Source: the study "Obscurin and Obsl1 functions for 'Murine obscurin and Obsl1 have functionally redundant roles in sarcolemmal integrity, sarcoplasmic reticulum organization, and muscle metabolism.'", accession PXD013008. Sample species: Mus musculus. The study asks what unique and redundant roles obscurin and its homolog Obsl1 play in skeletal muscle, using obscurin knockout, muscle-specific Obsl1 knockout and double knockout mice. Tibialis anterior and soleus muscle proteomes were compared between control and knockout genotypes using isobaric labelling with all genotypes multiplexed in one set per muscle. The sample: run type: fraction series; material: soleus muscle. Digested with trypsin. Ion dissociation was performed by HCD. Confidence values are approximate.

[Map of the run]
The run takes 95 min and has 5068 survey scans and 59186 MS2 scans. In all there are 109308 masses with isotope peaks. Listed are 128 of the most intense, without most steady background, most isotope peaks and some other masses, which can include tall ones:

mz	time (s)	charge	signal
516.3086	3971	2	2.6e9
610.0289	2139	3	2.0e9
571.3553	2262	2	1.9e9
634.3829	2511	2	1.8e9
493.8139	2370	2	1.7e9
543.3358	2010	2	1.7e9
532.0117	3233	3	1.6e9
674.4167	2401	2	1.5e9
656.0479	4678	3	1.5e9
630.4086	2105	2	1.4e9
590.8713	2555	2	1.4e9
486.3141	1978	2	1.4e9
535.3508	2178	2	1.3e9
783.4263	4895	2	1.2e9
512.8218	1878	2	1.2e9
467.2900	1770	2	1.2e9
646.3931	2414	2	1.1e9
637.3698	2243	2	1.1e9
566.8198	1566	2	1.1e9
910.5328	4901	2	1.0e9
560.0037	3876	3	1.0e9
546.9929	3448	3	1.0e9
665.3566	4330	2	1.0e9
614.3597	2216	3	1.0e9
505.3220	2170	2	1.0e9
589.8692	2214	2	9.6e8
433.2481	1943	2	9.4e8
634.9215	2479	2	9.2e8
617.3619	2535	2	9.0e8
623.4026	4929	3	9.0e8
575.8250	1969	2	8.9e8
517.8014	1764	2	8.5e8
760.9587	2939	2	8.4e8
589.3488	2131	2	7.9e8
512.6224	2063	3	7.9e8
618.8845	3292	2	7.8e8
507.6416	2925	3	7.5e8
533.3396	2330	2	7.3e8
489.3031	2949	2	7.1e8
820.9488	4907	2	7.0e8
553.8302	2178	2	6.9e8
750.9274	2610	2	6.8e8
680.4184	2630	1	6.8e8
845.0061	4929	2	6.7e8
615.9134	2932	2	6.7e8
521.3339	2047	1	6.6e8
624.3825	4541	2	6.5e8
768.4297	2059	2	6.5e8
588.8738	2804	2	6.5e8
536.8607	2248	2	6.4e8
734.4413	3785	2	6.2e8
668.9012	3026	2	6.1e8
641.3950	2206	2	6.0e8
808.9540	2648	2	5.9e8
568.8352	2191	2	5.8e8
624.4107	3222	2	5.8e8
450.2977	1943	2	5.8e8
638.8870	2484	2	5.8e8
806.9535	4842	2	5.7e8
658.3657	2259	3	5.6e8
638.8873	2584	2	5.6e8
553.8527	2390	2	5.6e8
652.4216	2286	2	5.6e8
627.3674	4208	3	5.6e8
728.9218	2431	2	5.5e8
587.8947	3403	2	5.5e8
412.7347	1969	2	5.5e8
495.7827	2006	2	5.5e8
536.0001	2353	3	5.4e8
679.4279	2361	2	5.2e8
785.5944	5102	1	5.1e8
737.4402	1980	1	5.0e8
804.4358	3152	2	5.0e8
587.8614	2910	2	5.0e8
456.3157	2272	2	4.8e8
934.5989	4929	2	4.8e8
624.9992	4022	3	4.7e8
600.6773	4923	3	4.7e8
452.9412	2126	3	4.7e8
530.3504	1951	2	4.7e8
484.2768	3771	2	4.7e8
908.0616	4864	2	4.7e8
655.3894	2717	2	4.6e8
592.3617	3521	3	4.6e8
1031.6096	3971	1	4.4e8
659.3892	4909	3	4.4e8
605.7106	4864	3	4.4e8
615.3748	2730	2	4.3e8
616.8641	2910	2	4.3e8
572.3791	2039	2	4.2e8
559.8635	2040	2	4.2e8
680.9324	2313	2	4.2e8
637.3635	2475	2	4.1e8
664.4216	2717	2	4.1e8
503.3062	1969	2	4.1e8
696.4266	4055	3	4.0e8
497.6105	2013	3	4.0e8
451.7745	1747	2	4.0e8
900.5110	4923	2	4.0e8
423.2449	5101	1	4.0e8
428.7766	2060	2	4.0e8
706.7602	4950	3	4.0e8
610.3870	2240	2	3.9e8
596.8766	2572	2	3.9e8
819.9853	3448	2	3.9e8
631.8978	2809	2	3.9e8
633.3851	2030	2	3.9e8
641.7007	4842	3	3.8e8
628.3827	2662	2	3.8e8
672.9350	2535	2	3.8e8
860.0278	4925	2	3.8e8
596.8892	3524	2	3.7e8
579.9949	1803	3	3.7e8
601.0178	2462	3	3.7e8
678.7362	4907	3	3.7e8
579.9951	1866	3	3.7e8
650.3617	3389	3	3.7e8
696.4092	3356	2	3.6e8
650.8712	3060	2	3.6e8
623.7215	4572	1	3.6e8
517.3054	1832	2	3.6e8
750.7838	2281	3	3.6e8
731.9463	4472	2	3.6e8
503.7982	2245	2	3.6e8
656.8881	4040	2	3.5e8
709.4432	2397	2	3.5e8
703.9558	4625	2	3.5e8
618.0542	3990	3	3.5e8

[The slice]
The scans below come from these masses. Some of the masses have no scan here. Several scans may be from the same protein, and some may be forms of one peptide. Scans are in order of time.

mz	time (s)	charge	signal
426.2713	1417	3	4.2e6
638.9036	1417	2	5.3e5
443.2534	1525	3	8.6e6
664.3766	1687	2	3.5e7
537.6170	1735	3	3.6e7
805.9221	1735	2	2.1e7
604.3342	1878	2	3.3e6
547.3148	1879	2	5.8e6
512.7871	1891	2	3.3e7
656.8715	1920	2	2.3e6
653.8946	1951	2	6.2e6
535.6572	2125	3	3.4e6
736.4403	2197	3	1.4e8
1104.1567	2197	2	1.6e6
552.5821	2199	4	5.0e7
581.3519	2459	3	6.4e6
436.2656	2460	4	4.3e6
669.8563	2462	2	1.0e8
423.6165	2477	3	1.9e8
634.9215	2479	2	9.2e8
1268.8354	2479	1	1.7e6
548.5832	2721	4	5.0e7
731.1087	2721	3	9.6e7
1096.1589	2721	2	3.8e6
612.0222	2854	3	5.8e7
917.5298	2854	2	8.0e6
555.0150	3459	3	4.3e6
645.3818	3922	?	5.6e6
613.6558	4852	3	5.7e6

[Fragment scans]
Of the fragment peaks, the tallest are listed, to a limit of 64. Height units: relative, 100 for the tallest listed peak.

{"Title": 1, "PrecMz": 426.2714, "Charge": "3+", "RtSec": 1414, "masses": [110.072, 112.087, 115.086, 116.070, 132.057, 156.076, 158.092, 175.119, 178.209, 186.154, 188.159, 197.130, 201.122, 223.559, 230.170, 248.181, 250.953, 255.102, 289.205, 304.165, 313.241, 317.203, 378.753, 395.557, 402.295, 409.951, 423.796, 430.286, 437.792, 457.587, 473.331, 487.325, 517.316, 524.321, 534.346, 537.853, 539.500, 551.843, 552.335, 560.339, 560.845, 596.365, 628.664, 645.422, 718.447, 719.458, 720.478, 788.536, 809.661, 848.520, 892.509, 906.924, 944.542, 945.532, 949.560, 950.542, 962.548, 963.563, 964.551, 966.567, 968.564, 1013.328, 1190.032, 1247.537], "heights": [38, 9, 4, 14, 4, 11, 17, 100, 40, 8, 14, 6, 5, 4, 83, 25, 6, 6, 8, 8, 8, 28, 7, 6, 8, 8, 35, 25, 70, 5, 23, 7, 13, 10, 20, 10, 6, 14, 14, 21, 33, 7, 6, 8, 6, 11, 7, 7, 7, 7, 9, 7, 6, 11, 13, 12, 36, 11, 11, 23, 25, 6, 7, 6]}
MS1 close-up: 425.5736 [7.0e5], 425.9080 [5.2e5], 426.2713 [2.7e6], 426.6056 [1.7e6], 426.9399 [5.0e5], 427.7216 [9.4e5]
Leading candidate: (+229.16)-SLSK(+229.16)VER
Est. probability: 98%
Next best: nothing close
Source protein: Sarcoplasmic/endoplasmic reticulum calcium ATPase 1 (Atp2a1, Q8R429) (or a close relative)
Assignments: 112.087 imm. R-NH3, 158.092 y(1)-NH3, 175.119 y(1), 230.170 tag ion, 289.205 a(1), 304.165 y(2), 317.203 b(1), 402.295 a(2), 430.286 b(2), 437.792 b(4)^2+, 487.325 b(5)^2+, 517.316 b(3), 551.843 b(6)^2+

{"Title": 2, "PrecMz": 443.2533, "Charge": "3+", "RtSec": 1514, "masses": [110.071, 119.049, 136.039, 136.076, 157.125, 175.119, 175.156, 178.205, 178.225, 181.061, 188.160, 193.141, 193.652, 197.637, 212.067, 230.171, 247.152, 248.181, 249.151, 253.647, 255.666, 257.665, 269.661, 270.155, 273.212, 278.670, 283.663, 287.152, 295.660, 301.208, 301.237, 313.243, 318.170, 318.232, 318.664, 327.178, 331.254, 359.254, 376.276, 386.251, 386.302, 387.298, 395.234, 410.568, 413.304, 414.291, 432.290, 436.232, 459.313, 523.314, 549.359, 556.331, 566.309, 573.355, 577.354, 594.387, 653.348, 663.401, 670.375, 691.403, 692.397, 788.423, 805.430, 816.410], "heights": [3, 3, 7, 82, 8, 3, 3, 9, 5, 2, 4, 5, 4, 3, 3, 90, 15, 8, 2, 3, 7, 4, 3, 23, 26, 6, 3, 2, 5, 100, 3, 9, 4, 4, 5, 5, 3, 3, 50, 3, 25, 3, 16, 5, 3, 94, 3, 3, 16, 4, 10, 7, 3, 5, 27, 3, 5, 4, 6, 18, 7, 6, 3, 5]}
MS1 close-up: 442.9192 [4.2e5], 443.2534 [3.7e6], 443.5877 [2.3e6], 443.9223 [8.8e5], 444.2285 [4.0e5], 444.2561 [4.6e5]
Leading candidate: (+229.16)-AIYNNM(+15.99)K(+229.16)
Est. probability: 99%
Next best: nothing close
Source protein: Sarcoplasmic/endoplasmic reticulum calcium ATPase 1 (Atp2a1, Q8R429) (or a close relative)
Assignments: 136.076 imm. Y, 230.171 tag ion, 253.647 y(2)-NH3^2+, 273.212 a(1), 301.208 b(1), 359.254 y(1)-NH3, 376.276 y(1), 386.302 a(2), 414.291 b(2), 459.313 y(2)-CH4SO, 523.314 y(2), 549.359 a(3), 573.355 y(3)-CH4SO, 577.354 b(3), 663.401 a(4), 691.403 b(4), 788.423 b(5)-NH3, 805.430 b(5)

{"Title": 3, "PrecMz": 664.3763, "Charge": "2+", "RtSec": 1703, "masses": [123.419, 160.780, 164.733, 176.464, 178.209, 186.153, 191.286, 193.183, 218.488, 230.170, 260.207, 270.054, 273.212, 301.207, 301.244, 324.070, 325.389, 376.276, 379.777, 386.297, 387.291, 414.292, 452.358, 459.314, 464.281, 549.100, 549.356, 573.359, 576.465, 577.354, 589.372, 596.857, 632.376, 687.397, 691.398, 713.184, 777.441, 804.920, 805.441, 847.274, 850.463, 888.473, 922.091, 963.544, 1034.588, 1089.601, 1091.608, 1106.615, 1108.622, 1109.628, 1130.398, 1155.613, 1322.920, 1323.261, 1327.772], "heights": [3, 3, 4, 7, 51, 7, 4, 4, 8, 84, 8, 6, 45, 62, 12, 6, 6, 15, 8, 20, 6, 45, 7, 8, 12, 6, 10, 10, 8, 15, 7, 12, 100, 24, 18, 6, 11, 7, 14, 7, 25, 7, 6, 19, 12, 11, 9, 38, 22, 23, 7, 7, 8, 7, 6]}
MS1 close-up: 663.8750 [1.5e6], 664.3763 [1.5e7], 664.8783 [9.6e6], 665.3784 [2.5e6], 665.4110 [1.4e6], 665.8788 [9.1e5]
Same neutral mass as scan 2, in a different charge state, but 3 min later. Recurring here: scan 2's b(1), b(2), b(3), b(4), b(5) and y(1).
Leading candidate: (+229.16)-AIYNNM(+15.99)K(+229.16)
Est. probability: 99%
Next best: nothing close
Source protein: Sarcoplasmic/endoplasmic reticulum calcium ATPase 1 (Atp2a1, Q8R429) (or a close relative)
Assignments: 230.170 tag ion, 273.212 a(1), 301.207 b(1), 376.276 y(1), 386.297 a(2), 414.292 b(2), 459.314 y(2)-CH4SO, 549.356 a(3), 573.359 y(3)-CH4SO, 577.354 b(3), 632.376 precursor-CH4SO^2+, 687.397 y(4)-CH4SO, 691.398 b(4), 777.441 a(5), 805.441 b(5), 850.463 y(5)-CH4SO, 888.473 b(6)-CH4SO, 963.544 y(6)-CH4SO

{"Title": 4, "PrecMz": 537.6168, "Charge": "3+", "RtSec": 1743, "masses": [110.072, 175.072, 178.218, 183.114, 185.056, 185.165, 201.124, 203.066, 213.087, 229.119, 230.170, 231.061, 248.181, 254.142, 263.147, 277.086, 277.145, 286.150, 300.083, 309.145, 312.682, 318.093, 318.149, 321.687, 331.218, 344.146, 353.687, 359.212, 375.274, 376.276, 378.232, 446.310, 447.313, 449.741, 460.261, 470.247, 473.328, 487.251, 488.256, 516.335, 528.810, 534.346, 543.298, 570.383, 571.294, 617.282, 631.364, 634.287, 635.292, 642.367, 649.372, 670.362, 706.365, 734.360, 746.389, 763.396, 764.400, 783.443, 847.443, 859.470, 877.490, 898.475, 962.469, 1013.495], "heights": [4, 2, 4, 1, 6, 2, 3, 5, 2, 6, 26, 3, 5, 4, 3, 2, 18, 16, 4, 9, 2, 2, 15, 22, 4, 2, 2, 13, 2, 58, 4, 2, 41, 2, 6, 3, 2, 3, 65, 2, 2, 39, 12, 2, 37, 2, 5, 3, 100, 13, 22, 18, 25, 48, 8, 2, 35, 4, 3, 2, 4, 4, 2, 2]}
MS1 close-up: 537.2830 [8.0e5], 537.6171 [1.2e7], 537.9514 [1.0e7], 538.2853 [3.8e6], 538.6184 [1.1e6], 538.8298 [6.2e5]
Leading candidate: (+229.16)-EEM(+15.99)VLDDSAK(+229.16)
Est. probability: 99%
Next best: nothing close
Source protein: Sarcoplasmic/endoplasmic reticulum calcium ATPase 1 (Atp2a1, Q8R429)
Assignments: 175.072 int. DS-CO, 185.056 int. DS-H2O, 201.124 int. LD-CO, 203.066 int. DS, 229.119 int. LD, 230.170 tag ion, 231.061 int. DD, 277.086 int. EM(+15.99), 300.083 int. DDS-H2O, 318.093 int. DDS, 331.218 a(1), 344.146 int. LDD, 359.212 b(1), 376.276 y(1), 447.313 y(2), 460.261 a(2), 470.247 b(2)-H2O, 488.256 b(2), 516.335 y(3)-H2O, 534.346 y(3), 571.294 b(3)-CH4SO, 617.282 b(3)-H2O, 631.364 y(4)-H2O, 635.292 b(3), 649.372 y(4), 670.362 b(4)-CH4SO, 706.365 a(4), 734.360 b(4), 746.389 y(5)-H2O, 764.400 y(5), 783.443 b(5)-CH4SO, 847.443 b(5), 859.470 y(6)-H2O, 877.490 y(6), 898.475 b(6)-CH4SO, 962.469 b(6), 1013.495 b(7)-CH4SO

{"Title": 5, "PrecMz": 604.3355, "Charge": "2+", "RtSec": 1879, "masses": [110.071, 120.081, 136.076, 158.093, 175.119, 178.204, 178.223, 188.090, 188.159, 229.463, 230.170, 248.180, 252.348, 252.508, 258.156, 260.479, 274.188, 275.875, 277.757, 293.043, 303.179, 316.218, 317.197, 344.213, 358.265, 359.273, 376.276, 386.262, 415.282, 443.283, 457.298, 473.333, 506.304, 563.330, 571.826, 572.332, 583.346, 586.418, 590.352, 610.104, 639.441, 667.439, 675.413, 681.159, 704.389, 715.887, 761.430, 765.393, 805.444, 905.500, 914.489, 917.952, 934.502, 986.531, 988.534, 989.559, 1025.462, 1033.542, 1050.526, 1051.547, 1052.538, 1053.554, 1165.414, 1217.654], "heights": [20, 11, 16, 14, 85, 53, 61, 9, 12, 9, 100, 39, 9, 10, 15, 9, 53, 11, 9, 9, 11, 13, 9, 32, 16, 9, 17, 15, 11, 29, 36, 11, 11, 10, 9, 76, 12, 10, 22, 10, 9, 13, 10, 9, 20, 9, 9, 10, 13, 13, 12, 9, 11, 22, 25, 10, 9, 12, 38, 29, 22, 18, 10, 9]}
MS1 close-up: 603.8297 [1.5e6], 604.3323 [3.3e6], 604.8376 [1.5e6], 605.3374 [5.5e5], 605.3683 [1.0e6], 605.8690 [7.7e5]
Leading candidate: (+229.16)-NVFNTEVR
Est. probability: 99%
Next best: nothing close
Source protein: Sarcoplasmic/endoplasmic reticulum calcium ATPase 1 (Atp2a1, Q8R429)
Assignments: 120.081 imm. F, 158.093 y(1)-NH3, 175.119 y(1), 230.170 tag ion, 274.188 y(2), 316.218 a(1), 344.213 b(1), 415.282 a(2), 443.283 b(2), 572.332 b(3)-H2O, 590.352 b(3), 704.389 b(4), 765.393 y(6), 805.444 b(5), 1033.542 b(7)

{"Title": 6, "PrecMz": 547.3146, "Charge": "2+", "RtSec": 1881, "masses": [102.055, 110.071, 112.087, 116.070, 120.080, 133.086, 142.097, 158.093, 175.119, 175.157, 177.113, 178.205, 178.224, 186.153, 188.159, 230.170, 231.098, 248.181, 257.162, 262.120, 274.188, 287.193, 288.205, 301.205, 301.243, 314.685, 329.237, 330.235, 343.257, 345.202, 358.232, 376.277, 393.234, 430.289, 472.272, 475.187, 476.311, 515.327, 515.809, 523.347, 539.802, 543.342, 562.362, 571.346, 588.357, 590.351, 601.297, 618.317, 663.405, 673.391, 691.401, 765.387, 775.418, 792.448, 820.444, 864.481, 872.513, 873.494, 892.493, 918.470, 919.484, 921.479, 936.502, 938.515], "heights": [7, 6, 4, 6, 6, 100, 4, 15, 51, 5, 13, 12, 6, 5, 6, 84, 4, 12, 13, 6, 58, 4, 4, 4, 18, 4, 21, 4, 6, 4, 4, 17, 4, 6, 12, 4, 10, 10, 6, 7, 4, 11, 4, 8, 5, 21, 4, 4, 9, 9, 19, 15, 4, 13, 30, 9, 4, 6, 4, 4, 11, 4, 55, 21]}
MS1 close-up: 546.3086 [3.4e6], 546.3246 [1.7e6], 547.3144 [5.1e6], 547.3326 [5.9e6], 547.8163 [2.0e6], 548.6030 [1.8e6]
Against scan 5, the neutral mass is about 114.04 Da lighter. The two peak together, so the shorter may have broken off the longer in the ion source. Recurring here: scan 5's y(1), y(2) and y(6). Shifted by that mass: scan 5's b(2) to 329.237 (b(1) here), b(3) to 476.311 (b(2) here), b(4) to 590.351 (b(3) here), b(5) to 691.401 (b(4) here).
Leading candidate: (+229.16)-VFNTEVR
Est. probability: 99%
Next best: nothing close
Source protein: Sarcoplasmic/endoplasmic reticulum calcium ATPase 1 (Atp2a1, Q8R429)
Assignments: 102.055 imm. E, 112.087 imm. R-NH3, 120.080 imm. F, 158.093 y(1)-NH3, 175.119 y(1), 230.170 tag ion, 257.162 y(2)-NH3, 274.188 y(2), 301.243 a(1), 329.237 b(1), 476.311 b(2), 562.362 a(3), 590.351 b(3), 601.297 y(5)-NH3, 618.317 y(5), 663.405 a(4), 673.391 b(4)-H2O, 691.401 b(4), 765.387 y(6), 792.448 a(5), 820.444 b(5)

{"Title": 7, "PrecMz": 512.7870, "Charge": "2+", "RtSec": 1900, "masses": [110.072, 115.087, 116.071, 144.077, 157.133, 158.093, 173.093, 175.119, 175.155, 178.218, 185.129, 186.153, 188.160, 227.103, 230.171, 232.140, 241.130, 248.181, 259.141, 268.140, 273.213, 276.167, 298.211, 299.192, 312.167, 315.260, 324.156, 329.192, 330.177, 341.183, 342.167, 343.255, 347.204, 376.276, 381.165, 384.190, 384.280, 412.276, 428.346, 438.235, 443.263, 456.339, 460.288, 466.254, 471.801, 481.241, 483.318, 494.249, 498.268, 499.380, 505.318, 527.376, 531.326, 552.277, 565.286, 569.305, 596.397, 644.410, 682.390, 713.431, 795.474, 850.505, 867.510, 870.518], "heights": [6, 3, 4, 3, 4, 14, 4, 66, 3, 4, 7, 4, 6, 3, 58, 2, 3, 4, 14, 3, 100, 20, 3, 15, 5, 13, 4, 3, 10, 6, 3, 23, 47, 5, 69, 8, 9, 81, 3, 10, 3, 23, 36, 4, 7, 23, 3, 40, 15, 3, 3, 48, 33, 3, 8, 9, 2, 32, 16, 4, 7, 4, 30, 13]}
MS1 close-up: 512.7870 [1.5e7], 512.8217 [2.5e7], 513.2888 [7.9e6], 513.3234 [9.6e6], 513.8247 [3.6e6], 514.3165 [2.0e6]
Leading candidate: (+229.16)-C(+47.98)LALATR
Est. probability: 90%
Next best: nothing close
Source protein: Sarcoplasmic/endoplasmic reticulum calcium ATPase 1 (Atp2a1, Q8R429) (or a close relative)
Assignments: 158.093 y(1)-NH3, 175.119 y(1), 230.171 tag ion, 259.141 y(2)-NH3, 276.167 y(2), 298.211 int. LAL, 329.192 y(3)-H2O, 330.177 y(3)-NH3, 347.204 y(3), 381.165 b(1), 443.263 y(4)-NH3, 460.288 y(4), 466.254 a(2), 494.249 b(2), 531.326 y(5), 565.286 b(3), 644.410 y(6)

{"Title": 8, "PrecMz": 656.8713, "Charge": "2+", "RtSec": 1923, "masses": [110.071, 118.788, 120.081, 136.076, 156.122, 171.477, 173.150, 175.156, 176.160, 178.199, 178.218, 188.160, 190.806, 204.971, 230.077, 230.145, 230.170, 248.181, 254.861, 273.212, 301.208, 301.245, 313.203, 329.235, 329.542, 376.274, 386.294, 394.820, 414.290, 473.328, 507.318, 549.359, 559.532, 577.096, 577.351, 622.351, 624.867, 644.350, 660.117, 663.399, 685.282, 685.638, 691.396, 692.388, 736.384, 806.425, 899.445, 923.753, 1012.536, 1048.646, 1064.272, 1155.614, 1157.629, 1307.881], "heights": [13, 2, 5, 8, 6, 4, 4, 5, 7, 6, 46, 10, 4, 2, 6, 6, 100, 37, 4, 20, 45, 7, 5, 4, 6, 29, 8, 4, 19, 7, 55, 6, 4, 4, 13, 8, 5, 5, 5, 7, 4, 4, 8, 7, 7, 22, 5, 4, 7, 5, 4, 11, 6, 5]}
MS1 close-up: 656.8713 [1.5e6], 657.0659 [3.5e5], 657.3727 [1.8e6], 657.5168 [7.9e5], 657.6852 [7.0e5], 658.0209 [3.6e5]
Relative to scan 3, the neutral mass is about 15.01 Da lighter. Shared peaks include that scan's b(1), b(2), b(3), b(4) and y(1).
Leading candidate: (+229.16)-AIYNN(+0.98)MK(+229.16)
Est. probability: 99%
Next best: nothing close
Source protein: Sarcoplasmic/endoplasmic reticulum calcium ATPase 1 (Atp2a1, Q8R429) (or a close relative)
Assignments: 136.076 imm. Y, 230.077 int. NN(+0.98), 230.170 tag ion, 273.212 a(1), 301.208 b(1), 376.274 y(1), 386.294 a(2), 414.290 b(2), 507.318 y(2), 549.359 a(3), 577.351 b(3), 622.351 y(3), 663.399 a(4), 691.396 b(4), 736.384 y(4), 806.425 b(5), 899.445 y(5), 1012.536 y(6)

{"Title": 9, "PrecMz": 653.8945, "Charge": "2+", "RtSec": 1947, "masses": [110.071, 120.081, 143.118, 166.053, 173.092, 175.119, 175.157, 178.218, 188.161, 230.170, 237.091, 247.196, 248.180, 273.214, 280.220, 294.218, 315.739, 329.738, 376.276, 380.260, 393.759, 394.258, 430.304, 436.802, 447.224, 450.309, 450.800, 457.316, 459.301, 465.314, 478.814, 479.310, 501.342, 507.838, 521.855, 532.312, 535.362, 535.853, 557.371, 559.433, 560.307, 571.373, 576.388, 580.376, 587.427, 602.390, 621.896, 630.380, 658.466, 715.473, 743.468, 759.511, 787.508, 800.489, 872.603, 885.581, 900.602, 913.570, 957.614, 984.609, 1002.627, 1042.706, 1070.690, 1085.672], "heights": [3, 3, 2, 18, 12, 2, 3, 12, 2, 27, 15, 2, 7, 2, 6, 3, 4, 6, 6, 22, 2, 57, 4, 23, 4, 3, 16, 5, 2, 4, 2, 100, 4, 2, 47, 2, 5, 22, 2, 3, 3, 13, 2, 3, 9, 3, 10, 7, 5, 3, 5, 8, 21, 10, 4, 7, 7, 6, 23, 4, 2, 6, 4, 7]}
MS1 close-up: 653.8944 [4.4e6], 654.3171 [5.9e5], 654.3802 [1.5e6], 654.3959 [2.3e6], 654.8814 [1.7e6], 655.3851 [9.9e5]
Leading candidate: (+229.16)-K(+229.16)AEIGIAM(+15.99)
Est. probability: 99%
Next best: nothing close
Source protein: Sarcoplasmic/endoplasmic reticulum calcium ATPase 1 (Atp2a1, Q8R429) (or a close relative)
Assignments: 166.053 y(1), 173.092 y(2)-CH4SO, 230.170 tag ion, 237.091 y(2), 450.800 b(4)^2+, 479.310 b(5)^2+, 535.853 b(6)^2+, 559.433 a(1), 571.373 b(7)^2+, 587.427 b(1), 621.896 precursor-CH4SO^2+, 658.466 b(2), 759.511 a(3), 787.508 b(3), 957.614 b(5), 1042.706 a(6), 1070.690 b(6)

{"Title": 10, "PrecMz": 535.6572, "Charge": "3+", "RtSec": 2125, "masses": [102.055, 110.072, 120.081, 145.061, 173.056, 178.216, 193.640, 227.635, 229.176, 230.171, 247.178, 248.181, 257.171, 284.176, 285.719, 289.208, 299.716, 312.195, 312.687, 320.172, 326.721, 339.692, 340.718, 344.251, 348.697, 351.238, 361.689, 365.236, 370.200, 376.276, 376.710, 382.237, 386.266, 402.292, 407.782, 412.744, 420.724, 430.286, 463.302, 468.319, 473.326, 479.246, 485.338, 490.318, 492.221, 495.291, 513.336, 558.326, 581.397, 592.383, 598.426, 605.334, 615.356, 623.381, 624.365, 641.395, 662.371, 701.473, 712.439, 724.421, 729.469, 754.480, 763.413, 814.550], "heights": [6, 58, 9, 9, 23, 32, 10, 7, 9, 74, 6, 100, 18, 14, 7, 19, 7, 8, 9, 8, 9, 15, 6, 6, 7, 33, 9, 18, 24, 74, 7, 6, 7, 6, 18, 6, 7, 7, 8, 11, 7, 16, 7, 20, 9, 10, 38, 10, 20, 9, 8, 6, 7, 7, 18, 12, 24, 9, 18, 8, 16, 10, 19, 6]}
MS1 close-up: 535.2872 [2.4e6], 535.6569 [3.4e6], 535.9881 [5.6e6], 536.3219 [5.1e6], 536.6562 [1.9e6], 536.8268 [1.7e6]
Leading candidate: (+229.16)-RVIMITGDNK(+229.16)
Est. probability: 99%
Next best: nothing close
Source protein: Sarcoplasmic/endoplasmic reticulum calcium ATPase 1 (Atp2a1, Q8R429) (or a close relative)
Assignments: 193.640 b(1)^2+, 230.171 tag ion, 299.716 b(3)^2+, 365.236 b(4)^2+, 376.276 y(1), 386.266 b(1), 463.302 b(6)-H2O^2+, 468.319 b(2)-NH3, 485.338 b(2), 490.318 y(2), 558.326 b(8)^2+, 581.397 b(3)-NH3, 598.426 b(3), 605.334 y(3), 615.356 b(9)^2+, 662.371 y(4), 701.473 a(4), 712.439 b(4)-NH3, 729.469 b(4), 763.413 y(5)

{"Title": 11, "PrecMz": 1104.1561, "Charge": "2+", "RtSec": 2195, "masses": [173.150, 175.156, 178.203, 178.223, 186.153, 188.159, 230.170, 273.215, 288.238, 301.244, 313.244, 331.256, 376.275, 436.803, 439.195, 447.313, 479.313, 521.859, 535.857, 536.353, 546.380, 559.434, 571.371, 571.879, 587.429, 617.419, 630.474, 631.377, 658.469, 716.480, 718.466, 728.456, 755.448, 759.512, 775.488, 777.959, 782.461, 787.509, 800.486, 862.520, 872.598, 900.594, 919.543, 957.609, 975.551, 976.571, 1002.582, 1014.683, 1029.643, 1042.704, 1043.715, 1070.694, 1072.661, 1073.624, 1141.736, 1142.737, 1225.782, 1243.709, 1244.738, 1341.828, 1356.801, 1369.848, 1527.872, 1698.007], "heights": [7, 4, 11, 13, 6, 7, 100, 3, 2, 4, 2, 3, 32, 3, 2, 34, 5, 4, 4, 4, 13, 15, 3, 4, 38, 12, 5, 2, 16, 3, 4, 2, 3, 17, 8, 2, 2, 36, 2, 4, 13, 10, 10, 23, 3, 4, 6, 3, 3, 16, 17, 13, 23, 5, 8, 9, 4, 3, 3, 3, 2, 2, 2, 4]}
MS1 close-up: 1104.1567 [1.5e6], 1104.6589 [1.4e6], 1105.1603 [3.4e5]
Compared with scan 9, this peptide measures about 900.52 Da heavier. Shared peaks include scan 9's b(1), b(2), b(3), b(5) and b(6).
Leading candidate: (+229.16)-K(+229.16)AEIGIAM(+15.99)GSGTAVAK(+229.16)
Est. probability: 99%
Next best: nothing close
Source protein: Sarcoplasmic/endoplasmic reticulum calcium ATPase 1 (Atp2a1, Q8R429) (or a close relative)
Assignments: 230.170 tag ion, 376.275 y(1), 447.313 y(2), 546.380 y(3), 559.434 a(1), 587.429 b(1), 617.419 y(4), 630.474 a(2), 658.469 b(2), 718.466 y(5), 759.512 a(3), 775.488 y(6), 787.509 b(3), 862.520 y(7), 872.598 a(4), 900.594 b(4), 919.543 y(8), 957.609 b(5), 1002.582 y(9)-CH4SO, 1042.704 a(6), 1043.715 a(6) 13C, 1070.694 b(6), 1141.736 b(7), 1142.737 b(7) 13C, 1356.801 y(13)-CH4SO

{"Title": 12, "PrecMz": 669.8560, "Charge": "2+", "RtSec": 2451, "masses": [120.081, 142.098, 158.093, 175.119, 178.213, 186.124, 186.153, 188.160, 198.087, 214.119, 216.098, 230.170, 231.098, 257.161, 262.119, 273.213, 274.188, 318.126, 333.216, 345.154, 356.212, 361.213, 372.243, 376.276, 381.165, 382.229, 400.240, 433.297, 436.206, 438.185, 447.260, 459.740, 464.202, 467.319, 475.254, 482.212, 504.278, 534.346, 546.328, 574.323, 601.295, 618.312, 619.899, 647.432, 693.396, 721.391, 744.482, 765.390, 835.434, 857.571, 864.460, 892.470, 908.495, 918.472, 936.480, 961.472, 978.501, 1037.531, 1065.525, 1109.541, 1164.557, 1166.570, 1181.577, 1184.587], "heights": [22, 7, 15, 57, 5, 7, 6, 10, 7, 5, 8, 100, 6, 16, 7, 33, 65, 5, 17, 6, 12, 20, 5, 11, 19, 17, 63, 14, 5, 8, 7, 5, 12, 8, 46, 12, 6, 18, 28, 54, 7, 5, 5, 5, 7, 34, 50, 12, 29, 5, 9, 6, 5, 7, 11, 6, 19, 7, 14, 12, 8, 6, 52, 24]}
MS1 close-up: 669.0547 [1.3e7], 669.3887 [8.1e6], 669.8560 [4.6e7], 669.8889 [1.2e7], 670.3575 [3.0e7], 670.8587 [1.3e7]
Relative to scan 5, this peptide measures about 131.04 Da heavier. Shared peaks include that scan's y(1), y(2) and y(6). Moved by the same mass: scan 5's b(1) to 475.254 (b(2) here), b(2) to 574.323 (b(3) here), b(3) to 721.391 (b(4) here), b(4) to 835.434 (b(5) here), b(5) to 936.480 (b(6) here).
Leading candidate: (+229.16)-MNVFNTEVR
Est. probability: 99%
Next best: nothing close
Source protein: Sarcoplasmic/endoplasmic reticulum calcium ATPase 1 (Atp2a1, Q8R429)
Assignments: 120.081 imm. F, 158.093 y(1)-NH3, 175.119 y(1), 186.124 int. NV-CO, 198.087 int. NT-H2O, 214.119 int. NV, 216.098 int. NT, 230.170 tag ion, 231.098 int. TE, 257.161 y(2)-NH3, 262.119 int. FN, 274.188 y(2), 333.216 a(1), 361.213 b(1), 447.260 a(2), 475.254 b(2), 504.278 y(4), 546.328 a(3), 574.323 b(3), 601.295 y(5)-NH3, 693.396 a(4), 721.391 b(4), 765.390 y(6), 835.434 b(5), 864.460 y(7), 918.472 b(6)-H2O, 936.480 b(6), 961.472 y(8)-NH3, 978.501 y(8), 1037.531 a(7), 1065.525 b(7)

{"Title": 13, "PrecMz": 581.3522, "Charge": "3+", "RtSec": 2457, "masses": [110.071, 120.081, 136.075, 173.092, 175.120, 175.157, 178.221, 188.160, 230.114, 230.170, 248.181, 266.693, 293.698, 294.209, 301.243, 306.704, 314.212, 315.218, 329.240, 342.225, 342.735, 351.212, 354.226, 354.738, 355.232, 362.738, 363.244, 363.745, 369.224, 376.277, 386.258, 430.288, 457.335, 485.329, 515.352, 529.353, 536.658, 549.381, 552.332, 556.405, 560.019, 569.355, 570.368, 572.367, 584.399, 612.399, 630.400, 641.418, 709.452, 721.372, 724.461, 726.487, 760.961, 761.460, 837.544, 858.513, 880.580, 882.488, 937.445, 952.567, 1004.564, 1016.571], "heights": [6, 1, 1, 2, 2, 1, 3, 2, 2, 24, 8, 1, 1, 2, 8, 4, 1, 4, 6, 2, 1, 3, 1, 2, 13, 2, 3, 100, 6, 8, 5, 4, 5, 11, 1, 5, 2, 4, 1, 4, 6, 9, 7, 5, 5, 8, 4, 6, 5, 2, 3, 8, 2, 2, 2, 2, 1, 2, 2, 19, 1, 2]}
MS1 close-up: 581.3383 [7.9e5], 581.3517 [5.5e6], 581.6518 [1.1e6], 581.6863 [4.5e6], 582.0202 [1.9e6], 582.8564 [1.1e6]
Leading candidate: (+229.16)-VGVVGM(+15.99)LDPPRK(+229.16)
Est. probability: 99%
Next best: nothing close
Source protein: Sarcoplasmic/endoplasmic reticulum calcium ATPase 1 (Atp2a1, Q8R429)
Assignments: 230.170 tag ion, 266.693 y(2)^2+, 301.243 a(1), 306.704 y(3)-NH3^2+, 315.218 y(3)^2+, 329.240 b(1), 351.212 int. PPR, 355.232 y(4)-NH3^2+, 363.745 y(4)^2+, 376.277 y(1), 386.258 b(2), 457.335 a(3), 485.329 b(3), 515.352 y(2)-NH3, 556.405 a(4), 560.019 precursor-CH4SO^3+, 584.399 b(4), 612.399 y(3)-NH3, 641.418 b(5), 709.452 y(4)-NH3, 724.461 b(6)-CH4SO, 726.487 y(4), 837.544 b(7)-CH4SO, 952.567 b(8)-CH4SO, 1016.571 b(8)

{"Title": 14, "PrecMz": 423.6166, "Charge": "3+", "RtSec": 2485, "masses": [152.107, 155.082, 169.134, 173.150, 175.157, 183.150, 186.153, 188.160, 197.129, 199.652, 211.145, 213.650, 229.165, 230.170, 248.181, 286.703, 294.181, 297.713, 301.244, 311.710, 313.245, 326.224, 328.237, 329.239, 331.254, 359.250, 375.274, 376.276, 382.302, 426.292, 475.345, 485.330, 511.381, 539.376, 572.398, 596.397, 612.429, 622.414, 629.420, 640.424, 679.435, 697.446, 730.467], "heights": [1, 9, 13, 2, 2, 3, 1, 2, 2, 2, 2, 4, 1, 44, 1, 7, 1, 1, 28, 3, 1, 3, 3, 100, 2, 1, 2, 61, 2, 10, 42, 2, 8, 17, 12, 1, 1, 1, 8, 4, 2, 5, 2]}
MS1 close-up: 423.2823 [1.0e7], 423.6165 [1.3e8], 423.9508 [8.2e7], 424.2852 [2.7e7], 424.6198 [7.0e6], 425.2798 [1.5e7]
Leading candidate: (+229.16)-VPLTGPVK(+229.16)
Est. probability: 99%
Next best: nothing close
Source protein: Sarcoplasmic/endoplasmic reticulum calcium ATPase 1 (Atp2a1, Q8R429)
Assignments: 155.082 int. GP, 169.134 int. PV-CO, 183.150 int. PL-CO, 197.129 int. PV, 211.145 int. PL, 230.170 tag ion, 286.703 y(3)^2+, 301.244 a(1), 329.239 b(1), 359.250 y(1)-NH3, 376.276 y(1), 426.292 b(2), 475.345 y(2), 511.381 a(3), 539.376 b(3), 572.398 y(3), 612.429 a(4), 622.414 b(4)-H2O, 629.420 y(4), 640.424 b(4), 679.435 b(5)-H2O, 697.446 b(5), 730.467 y(5)

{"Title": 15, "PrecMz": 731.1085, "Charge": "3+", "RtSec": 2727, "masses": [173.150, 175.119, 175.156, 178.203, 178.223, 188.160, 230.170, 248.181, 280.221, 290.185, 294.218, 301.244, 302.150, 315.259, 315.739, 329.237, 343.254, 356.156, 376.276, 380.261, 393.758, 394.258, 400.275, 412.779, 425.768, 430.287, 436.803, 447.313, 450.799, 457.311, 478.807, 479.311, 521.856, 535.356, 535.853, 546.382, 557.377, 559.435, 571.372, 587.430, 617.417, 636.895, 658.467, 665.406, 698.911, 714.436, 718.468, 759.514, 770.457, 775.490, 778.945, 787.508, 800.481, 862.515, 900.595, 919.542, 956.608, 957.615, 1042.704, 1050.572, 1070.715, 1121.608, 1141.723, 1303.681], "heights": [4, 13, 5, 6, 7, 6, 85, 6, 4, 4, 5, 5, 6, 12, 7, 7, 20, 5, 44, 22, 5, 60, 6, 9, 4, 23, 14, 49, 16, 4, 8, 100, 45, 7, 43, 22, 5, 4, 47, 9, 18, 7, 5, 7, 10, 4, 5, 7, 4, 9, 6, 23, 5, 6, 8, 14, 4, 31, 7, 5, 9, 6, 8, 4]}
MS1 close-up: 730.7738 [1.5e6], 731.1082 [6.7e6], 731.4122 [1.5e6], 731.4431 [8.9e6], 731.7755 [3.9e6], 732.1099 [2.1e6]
Relative to scan 11, the neutral mass is about 15.99 Da lighter. Recurring here: scan 11's y(1), y(2), y(3), y(4), y(5), y(6), y(7) and y(8).
Leading candidate: (+229.16)-K(+229.16)AEIGIAMGSGTAVAK(+229.16)
Est. probability: 99%
Next best: nothing close
Source protein: Sarcoplasmic/endoplasmic reticulum calcium ATPase 1 (Atp2a1, Q8R429) (or a close relative)
Assignments: 230.170 tag ion, 294.218 b(1)^2+, 376.276 y(1), 394.258 b(3)^2+, 430.287 y(2)-NH3, 447.313 y(2), 450.799 b(4)^2+, 479.311 b(5)^2+, 535.853 b(6)^2+, 546.382 y(3), 559.435 a(1), 571.372 b(7)^2+, 587.430 b(1), 617.417 y(4), 636.895 b(8)^2+, 658.467 b(2), 665.406 b(9)^2+, 718.468 y(5), 759.514 a(3), 775.490 y(6), 778.945 b(12)-H2O^2+, 787.508 b(3), 862.515 y(7), 900.595 b(4), 919.542 y(8), 957.615 b(5), 1050.572 y(9), 1121.608 y(10)

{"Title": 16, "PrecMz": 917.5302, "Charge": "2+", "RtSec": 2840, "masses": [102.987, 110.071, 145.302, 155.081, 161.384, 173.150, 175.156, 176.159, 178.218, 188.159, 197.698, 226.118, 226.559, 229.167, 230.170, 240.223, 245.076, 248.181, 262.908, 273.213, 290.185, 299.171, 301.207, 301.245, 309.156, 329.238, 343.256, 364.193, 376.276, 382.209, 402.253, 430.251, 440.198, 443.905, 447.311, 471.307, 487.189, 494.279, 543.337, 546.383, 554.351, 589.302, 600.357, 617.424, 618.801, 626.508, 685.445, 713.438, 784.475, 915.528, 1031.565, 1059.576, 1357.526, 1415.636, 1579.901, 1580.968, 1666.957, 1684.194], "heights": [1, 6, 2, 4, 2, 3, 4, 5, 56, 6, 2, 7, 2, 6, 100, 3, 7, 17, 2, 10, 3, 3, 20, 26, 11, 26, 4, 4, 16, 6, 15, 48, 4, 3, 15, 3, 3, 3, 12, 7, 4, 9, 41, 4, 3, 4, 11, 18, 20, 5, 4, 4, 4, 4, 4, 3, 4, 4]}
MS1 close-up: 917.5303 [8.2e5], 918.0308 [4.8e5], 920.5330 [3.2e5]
Relative to scan 15, this peptide measures about 357.26 Da lighter. The peaks in common include that scan's y(1), y(2), y(3) and y(4). Shifted by that mass: scan 15's b(2) to 301.207 (b(1) here), b(3) to 430.251 (b(2) here), b(4) to 543.337 (b(3) here), b(5) to 600.357 (b(4) here).
Leading candidate: (+229.16)-AEIGIAMGSGTAVAK(+229.16)
Est. probability: 99%
Next best: nothing close
Source protein: Sarcoplasmic/endoplasmic reticulum calcium ATPase 1 (Atp2a1, Q8R429) (or a close relative)
Assignments: 230.170 tag ion, 273.213 a(1), 301.207 b(1), 376.276 y(1), 402.253 a(2), 430.251 b(2), 447.311 y(2), 543.337 b(3), 546.383 y(3), 600.357 b(4), 617.424 y(4), 685.445 a(5), 713.438 b(5), 784.475 b(6), 915.528 b(7), 1059.576 b(9)

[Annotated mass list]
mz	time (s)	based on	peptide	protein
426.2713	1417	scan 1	(+229.16)-SLSK(+229.16)VER	Atp2a1 (or a close relative)
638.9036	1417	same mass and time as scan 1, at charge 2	(+229.16)-SLSK(+229.16)VER	Atp2a1 (or a close relative)
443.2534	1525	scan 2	(+229.16)-AIYNNM(+15.99)K(+229.16)	Atp2a1 (or a close relative)
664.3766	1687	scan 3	(+229.16)-AIYNNM(+15.99)K(+229.16)	Atp2a1 (or a close relative)
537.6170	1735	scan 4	(+229.16)-EEM(+15.99)VLDDSAK(+229.16)	Atp2a1
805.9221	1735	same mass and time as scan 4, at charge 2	(+229.16)-EEM(+15.99)VLDDSAK(+229.16)	Atp2a1
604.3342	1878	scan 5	(+229.16)-NVFNTEVR	Atp2a1
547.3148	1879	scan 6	(+229.16)-VFNTEVR	Atp2a1
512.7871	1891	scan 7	(+229.16)-C(+47.98)LALATR	Atp2a1 (or a close relative)
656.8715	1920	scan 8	(+229.16)-AIYNN(+0.98)MK(+229.16)	Atp2a1 (or a close relative)
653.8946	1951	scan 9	(+229.16)-K(+229.16)AEIGIAM(+15.99)	Atp2a1 (or a close relative)
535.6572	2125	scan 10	(+229.16)-RVIMITGDNK(+229.16)	Atp2a1 (or a close relative)
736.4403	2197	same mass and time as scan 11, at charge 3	(+229.16)-K(+229.16)AEIGIAM(+15.99)GSGTAVAK(+229.16)	Atp2a1 (or a close relative)
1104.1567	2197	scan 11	(+229.16)-K(+229.16)AEIGIAM(+15.99)GSGTAVAK(+229.16)	Atp2a1 (or a close relative)
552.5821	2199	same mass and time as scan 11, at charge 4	(+229.16)-K(+229.16)AEIGIAM(+15.99)GSGTAVAK(+229.16)	Atp2a1 (or a close relative)
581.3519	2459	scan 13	(+229.16)-VGVVGM(+15.99)LDPPRK(+229.16)	Atp2a1
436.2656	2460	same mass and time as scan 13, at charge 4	(+229.16)-VGVVGM(+15.99)LDPPRK(+229.16)	Atp2a1
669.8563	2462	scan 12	(+229.16)-MNVFNTEVR	Atp2a1
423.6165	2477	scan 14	(+229.16)-VPLTGPVK(+229.16)	Atp2a1
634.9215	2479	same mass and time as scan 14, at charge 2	(+229.16)-VPLTGPVK(+229.16)	Atp2a1
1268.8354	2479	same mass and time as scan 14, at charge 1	(+229.16)-VPLTGPVK(+229.16)	Atp2a1
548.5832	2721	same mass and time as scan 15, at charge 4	(+229.16)-K(+229.16)AEIGIAMGSGTAVAK(+229.16)	Atp2a1 (or a close relative)
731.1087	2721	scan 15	(+229.16)-K(+229.16)AEIGIAMGSGTAVAK(+229.16)	Atp2a1 (or a close relative)
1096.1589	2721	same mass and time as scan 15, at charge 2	(+229.16)-K(+229.16)AEIGIAMGSGTAVAK(+229.16)	Atp2a1 (or a close relative)
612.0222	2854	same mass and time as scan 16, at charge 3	(+229.16)-AEIGIAMGSGTAVAK(+229.16)	Atp2a1 (or a close relative)
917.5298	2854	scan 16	(+229.16)-AEIGIAMGSGTAVAK(+229.16)	Atp2a1 (or a close relative)
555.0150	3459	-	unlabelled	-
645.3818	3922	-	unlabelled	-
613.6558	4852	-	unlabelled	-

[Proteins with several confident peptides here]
- Scans 1, 2, 3, 4, 5, 6, 7, 8, 9, 10, 11, 12, 13, 14, 15 and 16: 13 peptides of Sarcoplasmic/endoplasmic reticulum calcium ATPase 1 (Atp2a1, Q8R429). These scans cover residues 452-467, 535-542, 561-567, 574-583, 594-605, 620-629, 713-728 and 752-758 of its 994 residues. 7 of the peptides could also come from a close relative.